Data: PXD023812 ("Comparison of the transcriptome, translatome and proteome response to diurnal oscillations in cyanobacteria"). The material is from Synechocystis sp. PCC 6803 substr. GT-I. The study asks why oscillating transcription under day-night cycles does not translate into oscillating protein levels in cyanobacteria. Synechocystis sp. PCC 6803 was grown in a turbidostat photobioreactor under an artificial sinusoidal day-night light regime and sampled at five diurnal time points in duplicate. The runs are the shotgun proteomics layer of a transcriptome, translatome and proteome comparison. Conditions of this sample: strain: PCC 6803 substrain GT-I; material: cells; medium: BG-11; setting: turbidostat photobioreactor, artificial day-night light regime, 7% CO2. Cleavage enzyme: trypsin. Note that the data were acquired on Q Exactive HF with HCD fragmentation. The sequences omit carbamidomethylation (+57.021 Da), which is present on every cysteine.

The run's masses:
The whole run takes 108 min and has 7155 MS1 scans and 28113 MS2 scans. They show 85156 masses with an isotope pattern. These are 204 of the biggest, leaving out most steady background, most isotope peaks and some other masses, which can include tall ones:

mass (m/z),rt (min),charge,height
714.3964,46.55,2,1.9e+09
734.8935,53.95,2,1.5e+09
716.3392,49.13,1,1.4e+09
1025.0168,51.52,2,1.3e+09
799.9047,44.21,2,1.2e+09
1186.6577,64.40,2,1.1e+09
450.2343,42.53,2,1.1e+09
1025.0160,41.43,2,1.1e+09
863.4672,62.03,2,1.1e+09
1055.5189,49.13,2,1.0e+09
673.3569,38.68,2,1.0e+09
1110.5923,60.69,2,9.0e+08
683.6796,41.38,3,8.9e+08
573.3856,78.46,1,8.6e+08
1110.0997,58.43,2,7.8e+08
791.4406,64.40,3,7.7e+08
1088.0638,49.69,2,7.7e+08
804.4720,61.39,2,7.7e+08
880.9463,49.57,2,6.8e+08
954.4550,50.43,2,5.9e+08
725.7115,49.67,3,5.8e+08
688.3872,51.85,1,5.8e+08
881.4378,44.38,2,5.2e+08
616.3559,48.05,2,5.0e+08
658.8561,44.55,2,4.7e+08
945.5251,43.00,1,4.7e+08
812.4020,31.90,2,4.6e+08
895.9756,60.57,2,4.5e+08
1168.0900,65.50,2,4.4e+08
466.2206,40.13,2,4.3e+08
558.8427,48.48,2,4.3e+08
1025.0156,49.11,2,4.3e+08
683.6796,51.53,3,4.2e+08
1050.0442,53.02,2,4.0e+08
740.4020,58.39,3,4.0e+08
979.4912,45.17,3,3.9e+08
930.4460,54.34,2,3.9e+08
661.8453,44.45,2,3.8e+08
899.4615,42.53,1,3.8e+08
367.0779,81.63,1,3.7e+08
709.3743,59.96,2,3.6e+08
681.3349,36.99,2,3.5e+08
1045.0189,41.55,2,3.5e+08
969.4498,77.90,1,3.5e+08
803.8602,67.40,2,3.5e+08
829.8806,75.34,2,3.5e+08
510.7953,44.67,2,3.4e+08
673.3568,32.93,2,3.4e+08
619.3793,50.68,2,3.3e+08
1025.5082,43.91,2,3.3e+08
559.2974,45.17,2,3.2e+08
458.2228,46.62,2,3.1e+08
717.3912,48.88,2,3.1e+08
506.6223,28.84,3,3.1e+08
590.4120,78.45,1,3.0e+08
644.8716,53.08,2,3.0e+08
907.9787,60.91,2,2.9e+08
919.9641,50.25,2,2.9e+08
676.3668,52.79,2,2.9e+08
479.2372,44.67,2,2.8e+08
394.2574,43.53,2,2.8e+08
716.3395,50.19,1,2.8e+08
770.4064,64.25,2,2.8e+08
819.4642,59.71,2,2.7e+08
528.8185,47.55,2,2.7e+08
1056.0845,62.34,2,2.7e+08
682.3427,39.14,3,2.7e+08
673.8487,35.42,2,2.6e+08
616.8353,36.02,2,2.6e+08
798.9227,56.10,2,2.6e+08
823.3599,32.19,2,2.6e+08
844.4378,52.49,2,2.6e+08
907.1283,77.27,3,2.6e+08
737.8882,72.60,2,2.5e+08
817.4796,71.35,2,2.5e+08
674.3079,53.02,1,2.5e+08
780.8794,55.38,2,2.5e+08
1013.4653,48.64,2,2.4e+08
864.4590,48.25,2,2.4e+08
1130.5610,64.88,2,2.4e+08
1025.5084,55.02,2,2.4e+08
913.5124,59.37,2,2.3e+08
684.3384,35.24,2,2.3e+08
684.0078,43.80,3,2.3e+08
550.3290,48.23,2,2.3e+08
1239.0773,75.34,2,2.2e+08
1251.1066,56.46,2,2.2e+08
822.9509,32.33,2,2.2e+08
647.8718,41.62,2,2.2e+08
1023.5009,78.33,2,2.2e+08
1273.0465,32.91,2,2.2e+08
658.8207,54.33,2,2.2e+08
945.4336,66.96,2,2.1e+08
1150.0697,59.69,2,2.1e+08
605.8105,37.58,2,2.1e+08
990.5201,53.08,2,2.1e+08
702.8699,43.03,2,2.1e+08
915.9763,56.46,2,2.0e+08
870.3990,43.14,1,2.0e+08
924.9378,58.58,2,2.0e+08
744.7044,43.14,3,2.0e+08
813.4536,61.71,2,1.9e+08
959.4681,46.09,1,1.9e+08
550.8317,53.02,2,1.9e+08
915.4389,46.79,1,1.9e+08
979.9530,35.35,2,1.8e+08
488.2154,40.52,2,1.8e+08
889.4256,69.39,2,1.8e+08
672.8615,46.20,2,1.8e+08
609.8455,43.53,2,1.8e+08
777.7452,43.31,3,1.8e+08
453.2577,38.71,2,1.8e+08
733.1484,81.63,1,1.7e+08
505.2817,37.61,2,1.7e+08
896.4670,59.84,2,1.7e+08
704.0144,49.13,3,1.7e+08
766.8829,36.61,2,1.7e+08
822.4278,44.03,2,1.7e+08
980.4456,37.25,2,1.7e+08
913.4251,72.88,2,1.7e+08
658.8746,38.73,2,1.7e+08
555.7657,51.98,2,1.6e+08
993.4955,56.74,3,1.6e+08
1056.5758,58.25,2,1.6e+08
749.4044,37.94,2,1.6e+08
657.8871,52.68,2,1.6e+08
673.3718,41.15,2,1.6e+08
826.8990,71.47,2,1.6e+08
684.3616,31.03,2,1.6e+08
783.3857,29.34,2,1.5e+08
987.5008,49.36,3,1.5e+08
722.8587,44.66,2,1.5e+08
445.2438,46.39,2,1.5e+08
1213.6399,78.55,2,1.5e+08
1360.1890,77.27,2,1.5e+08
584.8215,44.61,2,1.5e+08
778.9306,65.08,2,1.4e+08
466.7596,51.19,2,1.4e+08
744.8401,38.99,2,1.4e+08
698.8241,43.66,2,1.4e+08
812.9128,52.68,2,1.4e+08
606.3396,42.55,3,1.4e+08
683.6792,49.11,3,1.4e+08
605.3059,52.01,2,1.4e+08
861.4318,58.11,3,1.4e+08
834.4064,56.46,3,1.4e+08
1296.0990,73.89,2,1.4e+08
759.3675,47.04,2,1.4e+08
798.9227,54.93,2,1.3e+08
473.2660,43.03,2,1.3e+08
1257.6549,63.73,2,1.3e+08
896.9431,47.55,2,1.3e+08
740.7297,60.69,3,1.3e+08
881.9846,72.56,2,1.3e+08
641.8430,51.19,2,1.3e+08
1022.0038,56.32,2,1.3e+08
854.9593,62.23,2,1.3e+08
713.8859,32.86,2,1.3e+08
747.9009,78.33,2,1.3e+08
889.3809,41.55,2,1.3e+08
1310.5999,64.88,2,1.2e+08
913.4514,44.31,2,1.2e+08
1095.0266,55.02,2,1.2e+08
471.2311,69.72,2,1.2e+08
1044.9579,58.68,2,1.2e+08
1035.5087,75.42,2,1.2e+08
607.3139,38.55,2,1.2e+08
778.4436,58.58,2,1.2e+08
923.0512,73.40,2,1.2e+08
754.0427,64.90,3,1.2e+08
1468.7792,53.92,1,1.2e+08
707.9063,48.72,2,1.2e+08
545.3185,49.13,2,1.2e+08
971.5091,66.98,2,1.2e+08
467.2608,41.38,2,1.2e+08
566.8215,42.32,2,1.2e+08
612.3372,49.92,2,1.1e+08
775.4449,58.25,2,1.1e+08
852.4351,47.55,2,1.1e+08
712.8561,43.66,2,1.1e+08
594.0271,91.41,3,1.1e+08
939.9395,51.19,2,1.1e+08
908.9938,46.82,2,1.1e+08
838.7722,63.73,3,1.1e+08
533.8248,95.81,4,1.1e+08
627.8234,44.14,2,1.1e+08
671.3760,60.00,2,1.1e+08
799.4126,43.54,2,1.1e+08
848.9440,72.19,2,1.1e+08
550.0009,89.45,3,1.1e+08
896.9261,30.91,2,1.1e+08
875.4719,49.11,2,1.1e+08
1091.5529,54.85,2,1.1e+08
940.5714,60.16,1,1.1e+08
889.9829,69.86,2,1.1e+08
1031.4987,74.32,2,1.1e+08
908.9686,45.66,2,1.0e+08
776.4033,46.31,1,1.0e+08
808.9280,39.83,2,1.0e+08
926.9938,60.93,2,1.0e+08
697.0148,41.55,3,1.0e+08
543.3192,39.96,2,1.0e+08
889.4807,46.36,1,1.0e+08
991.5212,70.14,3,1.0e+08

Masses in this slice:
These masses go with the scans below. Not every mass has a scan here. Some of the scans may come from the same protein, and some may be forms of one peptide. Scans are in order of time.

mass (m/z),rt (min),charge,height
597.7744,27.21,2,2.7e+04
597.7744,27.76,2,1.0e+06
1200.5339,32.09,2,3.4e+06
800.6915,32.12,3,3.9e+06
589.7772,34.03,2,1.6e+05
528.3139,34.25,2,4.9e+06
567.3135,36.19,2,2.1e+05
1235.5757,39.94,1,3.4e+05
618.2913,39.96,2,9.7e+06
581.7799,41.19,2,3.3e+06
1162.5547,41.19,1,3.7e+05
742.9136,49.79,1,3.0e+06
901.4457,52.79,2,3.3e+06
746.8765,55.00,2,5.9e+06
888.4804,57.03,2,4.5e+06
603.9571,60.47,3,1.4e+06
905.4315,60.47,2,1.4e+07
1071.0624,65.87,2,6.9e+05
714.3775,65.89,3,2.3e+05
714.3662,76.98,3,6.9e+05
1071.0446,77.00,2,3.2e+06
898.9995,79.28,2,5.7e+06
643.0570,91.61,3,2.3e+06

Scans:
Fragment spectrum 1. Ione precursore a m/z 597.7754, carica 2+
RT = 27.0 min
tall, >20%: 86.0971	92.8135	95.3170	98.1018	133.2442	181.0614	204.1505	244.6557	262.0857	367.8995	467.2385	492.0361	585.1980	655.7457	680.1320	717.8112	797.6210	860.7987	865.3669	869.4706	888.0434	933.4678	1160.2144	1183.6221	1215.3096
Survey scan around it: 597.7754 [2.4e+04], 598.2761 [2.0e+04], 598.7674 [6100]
Fragment assignments: 86.0971 is imm L/I; 262.0857 is b(2); 467.2385 is y(9)^2+; 869.4706 is y(9)-64; 933.4678 is y(9)
Possible identities:
#1 NM(+15.99)PGAM(+15.99)IAMAR (prob. 0.45)
#2 NM(+15.99)PGAMIAM(+15.99)AR (prob. 0.15)
#3 other (prob. 0.40)
The peaks do not settle the modification site.
From: Dihydroxy-acid dehydratase (ilvD, P74689), if the peptide is right

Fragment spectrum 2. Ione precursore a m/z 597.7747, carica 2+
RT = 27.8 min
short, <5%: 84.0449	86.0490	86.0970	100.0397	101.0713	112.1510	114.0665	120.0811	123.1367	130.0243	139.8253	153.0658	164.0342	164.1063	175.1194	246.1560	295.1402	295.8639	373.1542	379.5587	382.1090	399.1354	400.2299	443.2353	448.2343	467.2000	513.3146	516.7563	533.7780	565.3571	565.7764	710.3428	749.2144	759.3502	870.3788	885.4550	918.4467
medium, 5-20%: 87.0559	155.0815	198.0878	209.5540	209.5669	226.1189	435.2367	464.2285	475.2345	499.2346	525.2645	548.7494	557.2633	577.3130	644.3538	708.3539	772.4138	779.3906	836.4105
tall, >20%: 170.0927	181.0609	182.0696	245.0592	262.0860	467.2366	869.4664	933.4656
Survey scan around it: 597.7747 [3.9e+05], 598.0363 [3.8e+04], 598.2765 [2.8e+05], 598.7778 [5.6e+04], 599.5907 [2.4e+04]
Fragment assignments: 86.0970 is imm L/I; 87.0559 is a(1); 155.0815 is PG internal; 175.1194 is y(1); 198.0878 is b(2)-64; 226.1189 is PGA internal; 245.0592 is b(2)-17; 246.1560 is y(2); 262.0860 is b(2); 295.1402 is b(3)-64; 373.1542 is M(+15.99)PGA internal; 399.1354 is b(4)-17; 400.2299 is y(4)-64; 435.2367 is y(9)-64^2+; 464.2285 is y(4); 467.2366 is y(9)^2+; 513.3146 is y(5)-64; 565.7764 is parent-64^2+; 577.3130 is y(5); 644.3538 is y(6)-64; 708.3539 is y(6); 772.4138 is y(8)-64; 779.3906 is y(7); 836.4105 is y(8); 869.4664 is y(9)-64; 933.4656 is y(9)
Possible identities:
#1 NM(+15.99)PGAMIAM(+15.99)AR (prob. 0.98)
From: Dihydroxy-acid dehydratase (ilvD, P74689)

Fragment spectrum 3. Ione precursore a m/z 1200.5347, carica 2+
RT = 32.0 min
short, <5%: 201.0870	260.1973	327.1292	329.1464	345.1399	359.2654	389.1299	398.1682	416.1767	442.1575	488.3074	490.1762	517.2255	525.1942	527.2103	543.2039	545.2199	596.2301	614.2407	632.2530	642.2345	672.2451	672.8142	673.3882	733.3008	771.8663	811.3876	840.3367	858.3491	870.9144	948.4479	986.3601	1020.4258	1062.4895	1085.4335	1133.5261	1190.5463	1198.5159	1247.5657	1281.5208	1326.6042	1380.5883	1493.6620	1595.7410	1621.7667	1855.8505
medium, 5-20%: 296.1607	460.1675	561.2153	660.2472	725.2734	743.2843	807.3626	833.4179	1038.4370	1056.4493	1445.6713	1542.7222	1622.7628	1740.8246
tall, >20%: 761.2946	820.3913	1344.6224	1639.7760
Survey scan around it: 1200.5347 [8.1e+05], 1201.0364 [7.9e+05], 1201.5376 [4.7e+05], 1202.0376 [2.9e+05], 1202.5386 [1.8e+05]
Fragment assignments: 201.0870 is b(2); 260.1973 is y(2); 296.1607 is TPP internal; 329.1464 is b(4); 345.1399 is EAGS internal; 359.2654 is y(3); 389.1299 is GSED internal; 398.1682 is b(5)-18; 416.1767 is b(5); 488.3074 is y(4); 517.2255 is a(6); 527.2103 is b(6)-18; 545.2199 is b(6); 632.2530 is a(7); 642.2345 is b(7)-18; 660.2472 is b(7); 672.8142 is y(14)^2+; 673.3882 is y(7); 733.3008 is a(8); 743.2843 is b(8)-18; 761.2946 is b(8); 771.8663 is y(16)^2+; 811.3876 is y(17)-18^2+; 820.3913 is y(17)^2+; 833.4179 is y(8); 840.3367 is b(9)-18; 858.3491 is b(9); 870.9144 is y(18)^2+; 948.4479 is y(9); 1038.4370 is b(11)-18; 1056.4493 is b(11); 1062.4895 is y(10); 1133.5261 is y(11); 1190.5463 is y(12); 1247.5657 is y(13); 1326.6042 is y(14)-18; 1344.6224 is y(14); 1445.6713 is y(15); 1542.7222 is y(16); 1621.7667 is y(17)-18; 1622.7628 is y(17)-17; 1639.7760 is y(17); 1740.8246 is y(18); 1855.8505 is y(19)
Possible identities:
#1 AEAGSEDTPPTPGGANDCGGAEVIK (prob. 0.99)
From: General secretion pathway protein G (hofG, P73704)

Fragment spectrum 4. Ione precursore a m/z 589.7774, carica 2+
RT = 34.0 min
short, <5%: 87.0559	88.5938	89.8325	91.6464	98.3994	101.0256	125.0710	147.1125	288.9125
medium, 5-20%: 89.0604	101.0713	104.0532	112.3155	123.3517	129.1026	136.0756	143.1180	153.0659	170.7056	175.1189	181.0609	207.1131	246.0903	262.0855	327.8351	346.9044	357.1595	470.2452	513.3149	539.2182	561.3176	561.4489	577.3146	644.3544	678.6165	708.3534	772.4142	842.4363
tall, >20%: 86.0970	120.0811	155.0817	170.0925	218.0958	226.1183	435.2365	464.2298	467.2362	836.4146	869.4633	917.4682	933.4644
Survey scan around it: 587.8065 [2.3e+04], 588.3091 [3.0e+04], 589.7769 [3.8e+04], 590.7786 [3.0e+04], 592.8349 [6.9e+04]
Compared with scan 2, this peptide measures about 15.99 Da lighter. Recurring here: that scan's y(1), y(4), y(5), y(6), y(8), y(9) and y(9)^2+. Shifted by that mass: that scan's b(2) to 246.0903.
Fragment assignments: 86.0970 is imm L/I; 87.0559 is a(1); 104.0532 is imm M; 175.1189 is y(1); 218.0958 is a(2); 226.1183 is PGA internal; 246.0903 is b(2); 357.1595 is MPGA internal; 435.2365 is y(9)-64^2+; 464.2298 is y(4); 467.2362 is y(9)^2+; 470.2452 is PGAMI internal; 513.3149 is y(5)-64; 577.3146 is y(5); 644.3544 is y(6)-64; 708.3534 is y(6); 772.4142 is y(8)-64; 836.4146 is y(8); 869.4633 is y(9)-64; 933.4644 is y(9)
Possible identities:
#1 NMPGAMIAM(+15.99)AR (prob. 0.95)
From: Dihydroxy-acid dehydratase (ilvD, P74689)

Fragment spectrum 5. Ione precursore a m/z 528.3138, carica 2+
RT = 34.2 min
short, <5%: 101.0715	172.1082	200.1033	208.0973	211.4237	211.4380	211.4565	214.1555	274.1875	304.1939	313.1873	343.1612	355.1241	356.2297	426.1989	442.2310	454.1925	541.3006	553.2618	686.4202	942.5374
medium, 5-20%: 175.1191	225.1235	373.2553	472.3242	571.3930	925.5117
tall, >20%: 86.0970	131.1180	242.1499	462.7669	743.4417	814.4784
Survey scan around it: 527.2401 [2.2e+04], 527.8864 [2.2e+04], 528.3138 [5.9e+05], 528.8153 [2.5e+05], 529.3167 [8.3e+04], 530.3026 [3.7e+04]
Fragment assignments: 86.0970 is imm L/I; 101.0715 is imm Q; 172.1082 is QA-28 internal; 175.1191 is y(1); 200.1033 is QA internal; 214.1555 is a(2); 225.1235 is b(2)-17; 242.1499 is b(2); 274.1875 is y(2); 313.1873 is b(3); 343.1612 is AGDV internal; 356.2297 is y(3)-17; 373.2553 is y(3); 462.7669 is y(9)-18^2+; 472.3242 is y(4); 571.3930 is y(5); 686.4202 is y(6); 743.4417 is y(7); 814.4784 is y(8); 925.5117 is y(9)-17; 942.5374 is y(9)
Possible identities:
#1 IQAGDVVVVR (prob. 0.99)
From: Dihydroxy-acid dehydratase (ilvD, P74689)

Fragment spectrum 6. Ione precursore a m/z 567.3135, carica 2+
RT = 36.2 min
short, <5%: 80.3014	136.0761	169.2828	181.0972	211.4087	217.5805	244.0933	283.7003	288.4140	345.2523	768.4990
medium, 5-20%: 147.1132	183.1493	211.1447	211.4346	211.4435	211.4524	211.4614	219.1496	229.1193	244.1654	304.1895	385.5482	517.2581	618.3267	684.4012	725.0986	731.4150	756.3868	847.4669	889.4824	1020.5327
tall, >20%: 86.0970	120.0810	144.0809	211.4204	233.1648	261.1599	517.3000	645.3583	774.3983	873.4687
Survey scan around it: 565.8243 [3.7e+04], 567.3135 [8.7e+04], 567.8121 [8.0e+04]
Fragment assignments: 86.0970 is imm L/I; 120.0810 is imm F; 147.1132 is y(1); 229.1193 is VE internal; 233.1648 is a(2); 261.1599 is b(2); 345.2523 is y(3); 517.3000 is y(5); 645.3583 is y(6); 756.3868 is y(7)-18; 774.3983 is y(7); 873.4687 is y(8); 1020.5327 is y(9)
Possible identities:
#1 LFVEQGDVVK (prob. 0.99)
From: Slr1207 protein (slr1207, P73357)

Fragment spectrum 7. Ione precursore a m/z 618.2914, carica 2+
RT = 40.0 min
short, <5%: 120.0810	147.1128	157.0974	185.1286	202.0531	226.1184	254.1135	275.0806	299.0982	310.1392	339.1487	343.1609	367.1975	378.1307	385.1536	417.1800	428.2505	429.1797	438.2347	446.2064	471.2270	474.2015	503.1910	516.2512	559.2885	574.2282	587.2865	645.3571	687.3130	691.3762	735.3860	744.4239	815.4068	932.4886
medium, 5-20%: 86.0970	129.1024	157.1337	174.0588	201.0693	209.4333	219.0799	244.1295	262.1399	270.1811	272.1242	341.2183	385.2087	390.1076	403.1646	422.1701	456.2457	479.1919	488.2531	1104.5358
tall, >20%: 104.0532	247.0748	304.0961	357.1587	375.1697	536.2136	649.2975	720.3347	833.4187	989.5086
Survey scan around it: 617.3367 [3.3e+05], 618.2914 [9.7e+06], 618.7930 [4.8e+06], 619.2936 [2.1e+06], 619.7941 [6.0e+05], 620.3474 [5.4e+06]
Fragment assignments: 86.0970 is imm L/I; 104.0532 is imm M; 129.1024 is y(1)-18; 147.1128 is y(1); 157.0974 is GV internal; 157.1337 is LA-28 internal; 185.1286 is LA internal; 219.0799 is a(2); 244.1295 is y(2)-18; 247.0748 is b(2); 262.1399 is y(2); 270.1811 is GVL internal; 272.1242 is DGV internal; 275.0806 is GGC internal; 304.0961 is b(3); 341.2183 is GVLA internal; 375.1697 is a(4); 385.1536 is b(4)-18; 385.2087 is DGVL internal; 390.1076 is GGCD internal; 403.1646 is b(4); 422.1701 is y(3); 479.1919 is y(4); 488.2531 is a(5); 516.2512 is b(5); 536.2136 is y(5); 559.2885 is a(6); 587.2865 is b(6); 649.2975 is y(6); 720.3347 is y(7); 815.4068 is y(8)-18; 833.4187 is y(8); 932.4886 is y(9); 989.5086 is y(10); 1104.5358 is y(11)
Possible identities:
#1 MDGVLAIGGCDK (prob. 0.99)
From: Dihydroxy-acid dehydratase (ilvD, P74689)

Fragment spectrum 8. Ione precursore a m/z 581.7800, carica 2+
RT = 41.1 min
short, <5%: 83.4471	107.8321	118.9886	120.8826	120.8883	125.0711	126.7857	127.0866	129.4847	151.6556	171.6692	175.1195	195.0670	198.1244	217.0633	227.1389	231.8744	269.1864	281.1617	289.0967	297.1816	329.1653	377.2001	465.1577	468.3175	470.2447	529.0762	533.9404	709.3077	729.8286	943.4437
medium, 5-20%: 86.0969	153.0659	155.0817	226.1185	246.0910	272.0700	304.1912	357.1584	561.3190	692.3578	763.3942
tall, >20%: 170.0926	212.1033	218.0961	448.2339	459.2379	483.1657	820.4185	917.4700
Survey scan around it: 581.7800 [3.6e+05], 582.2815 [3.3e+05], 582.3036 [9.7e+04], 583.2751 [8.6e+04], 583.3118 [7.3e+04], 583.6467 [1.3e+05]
Compared with scan 4, the neutral mass is about 15.99 Da lighter. The peaks in common include that scan's b(2) and y(1). Moved by the same mass: that scan's y(4) to 448.2339, y(5) to 561.3190, y(6) to 692.3578, y(8) to 820.4185, y(9) to 917.4700.
Fragment assignments: 86.0969 is imm L/I; 127.0866 is PG-28 internal; 155.0817 is PG internal; 175.1195 is y(1); 218.0961 is a(2); 226.1185 is PGA internal; 246.0910 is b(2); 281.1617 is y(5)^2+; 357.1584 is MPGA internal; 377.2001 is y(3); 448.2339 is y(4); 459.2379 is y(9)^2+; 470.2447 is PGAMI internal; 561.3190 is y(5); 692.3578 is y(6); 763.3942 is y(7); 820.4185 is y(8); 917.4700 is y(9)
Possible identities:
#1 NMPGAMIAMAR (prob. 0.99)
From: Dihydroxy-acid dehydratase (ilvD, P74689)

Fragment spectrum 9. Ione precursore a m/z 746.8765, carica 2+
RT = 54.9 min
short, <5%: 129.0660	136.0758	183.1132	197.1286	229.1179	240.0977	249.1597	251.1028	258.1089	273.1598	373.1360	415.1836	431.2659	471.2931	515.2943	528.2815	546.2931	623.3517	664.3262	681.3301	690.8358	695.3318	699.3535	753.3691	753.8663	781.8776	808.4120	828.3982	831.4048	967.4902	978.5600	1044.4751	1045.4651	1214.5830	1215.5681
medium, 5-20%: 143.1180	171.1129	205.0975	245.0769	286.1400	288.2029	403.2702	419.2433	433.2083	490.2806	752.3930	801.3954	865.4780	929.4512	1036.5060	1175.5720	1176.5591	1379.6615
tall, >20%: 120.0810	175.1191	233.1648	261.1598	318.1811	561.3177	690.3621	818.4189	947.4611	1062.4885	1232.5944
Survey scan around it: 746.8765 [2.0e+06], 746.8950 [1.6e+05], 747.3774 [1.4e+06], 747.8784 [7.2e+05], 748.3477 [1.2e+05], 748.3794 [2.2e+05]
Fragment assignments: 120.0810 is imm F; 143.1180 is GL-28 internal; 171.1129 is GL internal; 175.1191 is y(1); 205.0975 is FG internal; 229.1179 is LD internal; 233.1648 is a(2); 240.0977 is EQ-18 internal; 245.0769 is DE internal; 258.1089 is EQ internal; 261.1598 is b(2); 286.1400 is GLD internal; 288.2029 is y(2); 318.1811 is b(3); 373.1360 is DEQ internal; 403.2702 is a(4); 415.1836 is GLDE internal; 419.2433 is y(3); 431.2659 is b(4); 433.2083 is FGLD internal; 490.2806 is y(4); 528.2815 is b(5)-18; 546.2931 is b(5); 561.3177 is y(5); 681.3301 is y(12)-18^2+; 690.3621 is y(6); 801.3954 is y(7)-17; 818.4189 is y(7); 929.4512 is y(8)-18; 947.4611 is y(8); 1044.4751 is y(9)-18; 1045.4651 is y(9)-17; 1062.4885 is y(9); 1175.5720 is y(10); 1214.5830 is y(11)-18; 1215.5681 is y(11)-17; 1232.5944 is y(11); 1379.6615 is y(12)
Possible identities:
#1 LFGLDEQEAAMLR (prob. 0.99)
From: Sll1456 protein (sll1456, P73445)

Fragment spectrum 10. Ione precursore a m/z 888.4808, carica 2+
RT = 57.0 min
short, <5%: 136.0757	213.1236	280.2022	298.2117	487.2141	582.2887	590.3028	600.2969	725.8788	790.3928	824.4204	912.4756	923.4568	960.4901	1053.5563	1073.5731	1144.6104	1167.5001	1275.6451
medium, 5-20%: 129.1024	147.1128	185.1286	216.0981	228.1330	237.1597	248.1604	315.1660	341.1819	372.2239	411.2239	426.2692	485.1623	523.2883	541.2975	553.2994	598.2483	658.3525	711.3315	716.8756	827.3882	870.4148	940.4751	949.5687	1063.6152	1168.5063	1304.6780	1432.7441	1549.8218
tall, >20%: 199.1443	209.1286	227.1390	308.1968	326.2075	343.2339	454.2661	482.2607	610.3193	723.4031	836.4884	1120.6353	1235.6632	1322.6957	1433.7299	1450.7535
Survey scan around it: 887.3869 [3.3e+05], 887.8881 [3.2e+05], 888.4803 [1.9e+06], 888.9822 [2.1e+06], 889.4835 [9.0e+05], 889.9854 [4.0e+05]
Fragment assignments: no assignments
Possible identities: no confident match

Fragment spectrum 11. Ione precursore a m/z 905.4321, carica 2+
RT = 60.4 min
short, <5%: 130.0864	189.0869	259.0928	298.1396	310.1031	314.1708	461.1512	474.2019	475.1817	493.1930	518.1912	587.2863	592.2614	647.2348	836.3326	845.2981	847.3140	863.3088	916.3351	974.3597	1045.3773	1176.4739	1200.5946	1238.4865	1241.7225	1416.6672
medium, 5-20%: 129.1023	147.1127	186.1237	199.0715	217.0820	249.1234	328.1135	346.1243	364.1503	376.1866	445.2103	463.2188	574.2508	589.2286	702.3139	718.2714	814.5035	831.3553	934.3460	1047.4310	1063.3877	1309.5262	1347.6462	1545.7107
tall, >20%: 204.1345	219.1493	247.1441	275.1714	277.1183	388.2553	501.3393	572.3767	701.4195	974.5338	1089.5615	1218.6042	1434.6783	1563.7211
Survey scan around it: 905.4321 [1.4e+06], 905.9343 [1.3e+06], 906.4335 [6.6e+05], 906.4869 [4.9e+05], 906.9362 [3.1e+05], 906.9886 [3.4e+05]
Fragment assignments: 129.1023 is y(1)-18; 130.0864 is y(1)-17; 147.1127 is y(1); 186.1237 is y(2)-18; 189.0869 is ES-28 internal; 199.0715 is ES-18 internal; 204.1345 is y(2); 217.0820 is ES internal; 219.1493 is a(2); 247.1441 is b(2); 249.1234 is FE-28 internal; 259.0928 is EE internal; 275.1714 is y(3); 277.1183 is FE internal; 314.1708 is LEA internal; 328.1135 is ESE-18 internal; 346.1243 is ESE internal; 364.1503 is FES internal; 376.1866 is b(3); 388.2553 is y(4); 445.2103 is b(4)-18; 461.1512 is SEED internal; 463.2188 is b(4); 474.2019 is CLEA internal; 493.1930 is FESE internal; 501.3393 is y(5); 518.1912 is EDCL internal; 572.3767 is y(6); 574.2508 is b(5)-18; 592.2614 is b(5); 701.4195 is y(7); 814.5035 is y(8); 836.3326 is b(7); 974.5338 is y(9); 1089.5615 is y(10); 1200.5946 is y(11)-18; 1218.6042 is y(11); 1238.4865 is b(10); 1309.5262 is b(11); 1347.6462 is y(12); 1416.6672 is y(13)-18; 1434.6783 is y(13); 1545.7107 is y(14)-18; 1563.7211 is y(14)
Possible identities:
#1 VFESEEDCLEAILAGK (prob. 0.99)
From: Dihydroxy-acid dehydratase (ilvD, P74689)

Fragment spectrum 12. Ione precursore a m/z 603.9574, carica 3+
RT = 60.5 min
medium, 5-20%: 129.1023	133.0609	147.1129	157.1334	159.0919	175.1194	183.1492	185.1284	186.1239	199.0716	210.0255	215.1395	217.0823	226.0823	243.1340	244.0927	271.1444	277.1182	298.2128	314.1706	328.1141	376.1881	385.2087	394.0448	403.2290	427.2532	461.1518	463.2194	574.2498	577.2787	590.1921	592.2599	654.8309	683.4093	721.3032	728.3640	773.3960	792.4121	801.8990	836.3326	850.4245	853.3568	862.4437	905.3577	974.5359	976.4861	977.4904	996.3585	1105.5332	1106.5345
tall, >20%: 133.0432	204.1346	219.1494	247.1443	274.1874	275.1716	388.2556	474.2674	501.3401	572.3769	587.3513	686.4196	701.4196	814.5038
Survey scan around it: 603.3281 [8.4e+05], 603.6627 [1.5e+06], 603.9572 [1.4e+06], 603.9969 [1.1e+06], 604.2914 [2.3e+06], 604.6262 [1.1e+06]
The same neutral mass as scan 11, at another charge and at about the same time. Shared peaks include that scan's y(2), y(3), y(4), y(5), y(6), y(7), y(8) and y(9).
Fragment assignments: 129.1023 is y(1)-18; 133.0432 is imm C(cam); 147.1129 is y(1); 157.1334 is AI-28 internal; 185.1284 is AI internal; 186.1239 is y(2)-18; 199.0716 is ES-18 internal; 204.1346 is y(2); 215.1395 is LE-28 internal; 217.0823 is ES internal; 219.1494 is a(2); 243.1340 is LE internal; 247.1443 is b(2); 275.1716 is y(3); 277.1182 is FE internal; 298.2128 is AIL internal; 314.1706 is LEA internal; 376.1881 is b(3); 388.2556 is y(4); 427.2532 is LEAI internal; 461.1518 is SEED internal; 463.2194 is b(4); 501.3401 is y(5); 572.3769 is y(6); 574.2498 is b(5)-18; 592.2599 is b(5); 683.4093 is y(7)-18; 701.4196 is y(7); 721.3032 is b(6); 814.5038 is y(8); 836.3326 is b(7); 974.5359 is y(9); 996.3585 is b(8)
Possible identities:
#1 VFESEEDCLEAILAGK (prob. 0.99)
From: Dihydroxy-acid dehydratase (ilvD, P74689)

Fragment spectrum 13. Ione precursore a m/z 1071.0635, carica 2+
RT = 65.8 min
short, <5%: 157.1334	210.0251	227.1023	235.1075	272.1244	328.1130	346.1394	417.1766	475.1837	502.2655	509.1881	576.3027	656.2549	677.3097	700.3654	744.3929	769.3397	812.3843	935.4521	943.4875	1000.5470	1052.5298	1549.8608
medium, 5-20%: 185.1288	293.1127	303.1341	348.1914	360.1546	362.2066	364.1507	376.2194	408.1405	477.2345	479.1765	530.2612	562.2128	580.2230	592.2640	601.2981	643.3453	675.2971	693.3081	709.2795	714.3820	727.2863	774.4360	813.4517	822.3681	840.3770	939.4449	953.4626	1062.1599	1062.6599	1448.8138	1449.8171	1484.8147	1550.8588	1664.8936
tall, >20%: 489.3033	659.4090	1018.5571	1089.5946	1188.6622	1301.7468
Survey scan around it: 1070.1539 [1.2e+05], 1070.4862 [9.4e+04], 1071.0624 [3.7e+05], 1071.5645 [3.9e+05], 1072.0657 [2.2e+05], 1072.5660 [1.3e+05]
Fragment assignments: 157.1334 is a(2); 185.1288 is b(2); 235.1075 is AY internal; 293.1127 is YE internal; 346.1394 is AYE-18 internal; 348.1914 is b(3); 360.1546 is PFD internal; 362.2066 is TFI internal; 364.1507 is AYE internal; 376.2194 is y(3); 408.1405 is YED internal; 417.1766 is PFDG internal; 477.2345 is b(4); 479.1765 is AYED internal; 489.3033 is y(4); 509.1881 is YEDT internal; 530.2612 is PFDGI internal; 592.2640 is b(5); 643.3453 is PFDGII internal; 659.4090 is y(6); 675.2971 is b(6)-18; 693.3081 is b(6); 774.4360 is y(7); 812.3843 is a(7); 822.3681 is b(7)-18; 840.3770 is b(7); 935.4521 is b(8)-18; 953.4626 is b(8); 1000.5470 is y(9)-18; 1018.5571 is y(9); 1052.5298 is b(9); 1089.5946 is y(10); 1188.6622 is y(11); 1301.7468 is y(12); 1448.8138 is y(13); 1449.8171 is y(13) isotope; 1549.8608 is y(14); 1550.8588 is y(14) isotope; 1664.8936 is y(15)
Possible identities:
#1 IAYEDTFIVAPFDGIITQK (prob. 0.99)
From: Slr1207 protein (slr1207, P73357)

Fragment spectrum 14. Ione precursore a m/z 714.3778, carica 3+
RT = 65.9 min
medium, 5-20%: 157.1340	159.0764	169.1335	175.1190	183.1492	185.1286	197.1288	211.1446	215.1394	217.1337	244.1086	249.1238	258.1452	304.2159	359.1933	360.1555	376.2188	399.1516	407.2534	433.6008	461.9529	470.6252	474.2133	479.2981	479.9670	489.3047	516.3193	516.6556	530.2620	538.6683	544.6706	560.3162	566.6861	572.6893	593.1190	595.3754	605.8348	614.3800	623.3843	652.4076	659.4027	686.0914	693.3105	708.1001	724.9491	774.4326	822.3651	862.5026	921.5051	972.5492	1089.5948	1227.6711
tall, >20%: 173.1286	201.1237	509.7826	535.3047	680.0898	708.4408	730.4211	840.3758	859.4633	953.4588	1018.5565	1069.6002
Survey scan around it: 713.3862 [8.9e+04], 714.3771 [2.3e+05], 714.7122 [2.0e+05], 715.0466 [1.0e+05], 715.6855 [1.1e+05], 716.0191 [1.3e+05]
The same neutral mass as scan 13, in a different charge state and at about the same time. The peaks in common include scan 13's b(7), b(8), y(3), y(4), y(6), y(7), y(9) and y(10).
Fragment assignments: 157.1340 is a(2); 185.1286 is b(2); 258.1452 is y(2)-17; 359.1933 is y(3)-17; 360.1555 is PFD internal; 376.2188 is y(3); 489.3047 is y(4); 509.7826 is y(9)^2+; 530.2620 is PFDGI internal; 659.4027 is y(6); 693.3105 is b(6); 774.4326 is y(7); 822.3651 is b(7)-18; 840.3758 is b(7); 921.5051 is y(8); 953.4588 is b(8); 1018.5565 is y(9); 1089.5948 is y(10)
Possible identities:
#1 IAYEDTFIVAPFDGIITQK (prob. 0.99)
From: Slr1207 protein (slr1207, P73357)

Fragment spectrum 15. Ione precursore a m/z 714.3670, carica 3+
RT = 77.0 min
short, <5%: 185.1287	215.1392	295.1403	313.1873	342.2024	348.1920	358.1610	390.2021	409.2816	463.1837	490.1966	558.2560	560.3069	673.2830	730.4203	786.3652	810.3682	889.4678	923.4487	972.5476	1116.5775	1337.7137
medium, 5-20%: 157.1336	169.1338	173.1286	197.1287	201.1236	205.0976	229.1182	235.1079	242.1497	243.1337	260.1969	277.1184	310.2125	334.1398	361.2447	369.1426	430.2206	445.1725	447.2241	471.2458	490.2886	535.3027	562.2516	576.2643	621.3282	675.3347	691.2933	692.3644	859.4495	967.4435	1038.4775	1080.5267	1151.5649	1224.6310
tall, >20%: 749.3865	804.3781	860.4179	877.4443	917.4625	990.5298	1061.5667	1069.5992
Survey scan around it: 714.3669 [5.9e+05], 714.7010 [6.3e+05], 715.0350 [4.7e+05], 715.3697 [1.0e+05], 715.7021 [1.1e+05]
Fragment assignments: 157.1336 is AL-28 internal; 185.1287 is AL internal; 197.1287 is TL-18 internal; 201.1236 is a(2); 205.0976 is GF internal; 215.1392 is TL internal; 229.1182 is b(2); 235.1079 is YA internal; 242.1497 is LQ internal; 243.1337 is IE internal; 260.1969 is y(2); 277.1184 is FE internal; 313.1873 is ALQ internal; 334.1398 is EGF internal; 342.2024 is b(3); 348.1920 is LYA internal; 358.1610 is DIE internal; 361.2447 is y(3); 390.2021 is FEL internal; 430.2206 is y(8)-18^2+; 447.2241 is IEGF internal; 463.1837 is EGFE internal; 471.2458 is b(4); 490.2886 is y(4); 621.3282 is y(5); 675.3347 is b(6); 692.3644 is y(6); 749.3865 is y(7); 786.3652 is b(7)-18; 804.3781 is b(7); 860.4179 is y(8)-17; 877.4443 is y(8); 889.4678 is a(8); 917.4625 is b(8); 990.5298 is y(9); 1061.5667 is y(10); 1080.5267 is b(9); 1151.5649 is b(10); 1224.6310 is y(11); 1337.7137 is y(12)
Possible identities:
#1 IDIEGFELYALQGAMETLK (prob. 0.99)
From: Sll1456 protein (sll1456, P73445)

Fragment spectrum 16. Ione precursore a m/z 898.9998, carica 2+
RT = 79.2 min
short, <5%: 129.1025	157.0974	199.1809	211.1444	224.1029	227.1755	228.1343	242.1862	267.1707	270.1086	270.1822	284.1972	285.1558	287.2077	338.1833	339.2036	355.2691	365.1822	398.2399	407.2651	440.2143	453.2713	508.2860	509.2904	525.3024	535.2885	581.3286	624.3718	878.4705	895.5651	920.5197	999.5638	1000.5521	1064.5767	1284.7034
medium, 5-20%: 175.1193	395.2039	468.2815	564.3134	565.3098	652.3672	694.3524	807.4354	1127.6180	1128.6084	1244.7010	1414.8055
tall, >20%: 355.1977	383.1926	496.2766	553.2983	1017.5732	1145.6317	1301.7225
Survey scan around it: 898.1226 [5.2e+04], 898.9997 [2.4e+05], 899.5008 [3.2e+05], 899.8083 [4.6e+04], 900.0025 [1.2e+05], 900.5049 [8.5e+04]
Fragment assignments: 129.1025 is GV-28 internal; 157.0974 is GV internal; 175.1193 is y(1); 199.1809 is LL-28 internal; 211.1444 is PL internal; 227.1755 is LL internal; 228.1343 is VQ internal; 270.1086 is b(3); 270.1822 is LGV internal; 284.1972 is LLG internal; 285.1558 is GVQ internal; 338.1833 is y(2); 339.2036 is QPL internal; 355.1977 is a(4); 365.1822 is b(4)-18; 383.1926 is b(4); 395.2039 is y(3); 398.2399 is LGVQ internal; 453.2713 is PLLE internal; 468.2815 is a(5); 496.2766 is b(5); 508.2860 is y(4); 509.2904 is y(9)^2+; 525.3024 is a(6); 535.2885 is b(6)-18; 553.2983 is b(6); 564.3134 is y(10)-18^2+; 565.3098 is y(5); 624.3718 is a(7); 652.3672 is b(7); 694.3524 is y(6); 807.4354 is y(7); 920.5197 is y(8); 999.5638 is y(9)-18; 1000.5521 is y(9)-17; 1017.5732 is y(9); 1127.6180 is y(10)-18; 1128.6084 is y(10)-17; 1145.6317 is y(10); 1244.7010 is y(11); 1284.7034 is y(12)-17; 1301.7225 is y(12); 1414.8055 is y(13)
Possible identities:
#1 (-17.03)-QSALLGVQPLLEGLGYR (prob. 0.99)
From: Sll1456 protein (sll1456, P73445)

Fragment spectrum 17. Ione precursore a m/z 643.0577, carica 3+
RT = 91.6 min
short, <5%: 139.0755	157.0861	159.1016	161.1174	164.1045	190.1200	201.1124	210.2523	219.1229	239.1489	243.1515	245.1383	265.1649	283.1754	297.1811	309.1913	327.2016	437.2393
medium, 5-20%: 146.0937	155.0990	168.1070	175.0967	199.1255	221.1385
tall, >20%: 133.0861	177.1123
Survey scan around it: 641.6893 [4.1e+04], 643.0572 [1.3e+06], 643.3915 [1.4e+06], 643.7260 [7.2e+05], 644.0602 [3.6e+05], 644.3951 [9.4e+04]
Fragment assignments: no assignments
Possible identities: none found

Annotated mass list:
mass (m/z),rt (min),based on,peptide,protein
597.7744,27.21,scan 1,NM(+15.99)PGAM(+15.99)IAMAR (only a guess),"ilvD, if the peptide is right"
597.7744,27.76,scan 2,NM(+15.99)PGAMIAM(+15.99)AR,ilvD
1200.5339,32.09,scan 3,AEAGSEDTPPTPGGANDCGGAEVIK,hofG
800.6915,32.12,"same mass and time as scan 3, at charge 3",AEAGSEDTPPTPGGANDCGGAEVIK,hofG
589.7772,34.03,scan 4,NMPGAMIAM(+15.99)AR,ilvD
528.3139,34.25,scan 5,IQAGDVVVVR,ilvD
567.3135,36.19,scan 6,LFVEQGDVVK,Slr1207 protein (P73357)
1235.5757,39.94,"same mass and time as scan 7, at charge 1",MDGVLAIGGCDK,ilvD
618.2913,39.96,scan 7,MDGVLAIGGCDK,ilvD
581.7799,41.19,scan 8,NMPGAMIAMAR,ilvD
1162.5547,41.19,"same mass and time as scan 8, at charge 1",NMPGAMIAMAR,ilvD
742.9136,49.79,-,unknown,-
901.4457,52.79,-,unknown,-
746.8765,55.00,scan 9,LFGLDEQEAAMLR,Sll1456 protein (P73445)
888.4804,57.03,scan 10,unknown,-
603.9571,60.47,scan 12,VFESEEDCLEAILAGK,ilvD
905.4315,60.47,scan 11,VFESEEDCLEAILAGK,ilvD
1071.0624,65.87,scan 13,IAYEDTFIVAPFDGIITQK,Slr1207 protein (P73357)
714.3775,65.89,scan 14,IAYEDTFIVAPFDGIITQK,Slr1207 protein (P73357)
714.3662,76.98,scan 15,IDIEGFELYALQGAMETLK,Sll1456 protein (P73445)
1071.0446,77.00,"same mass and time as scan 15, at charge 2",IDIEGFELYALQGAMETLK,Sll1456 protein (P73445)
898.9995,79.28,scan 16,(-17.03)-QSALLGVQPLLEGLGYR,Sll1456 protein (P73445)
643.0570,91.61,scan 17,unknown,-

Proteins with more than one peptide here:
- Scans 2, 4, 5, 7, 8, 11 and 12: 4 peptides of Dihydroxy-acid dehydratase (ilvD, P74689). These scans cover residues 114-136 and 410-435 of its 561 residues. Scan 1 may belong here too.
- Scans 6, 13 and 14: 2 peptides of Slr1207 protein (slr1207, P73357). These scans cover residues 87-96 and 305-323 of its 514 residues.
- Scans 9, 15 and 16: 3 peptides of Sll1456 protein (sll1456, P73445). These scans cover residues 12-24, 237-255 and 273-289 of its 302 residues.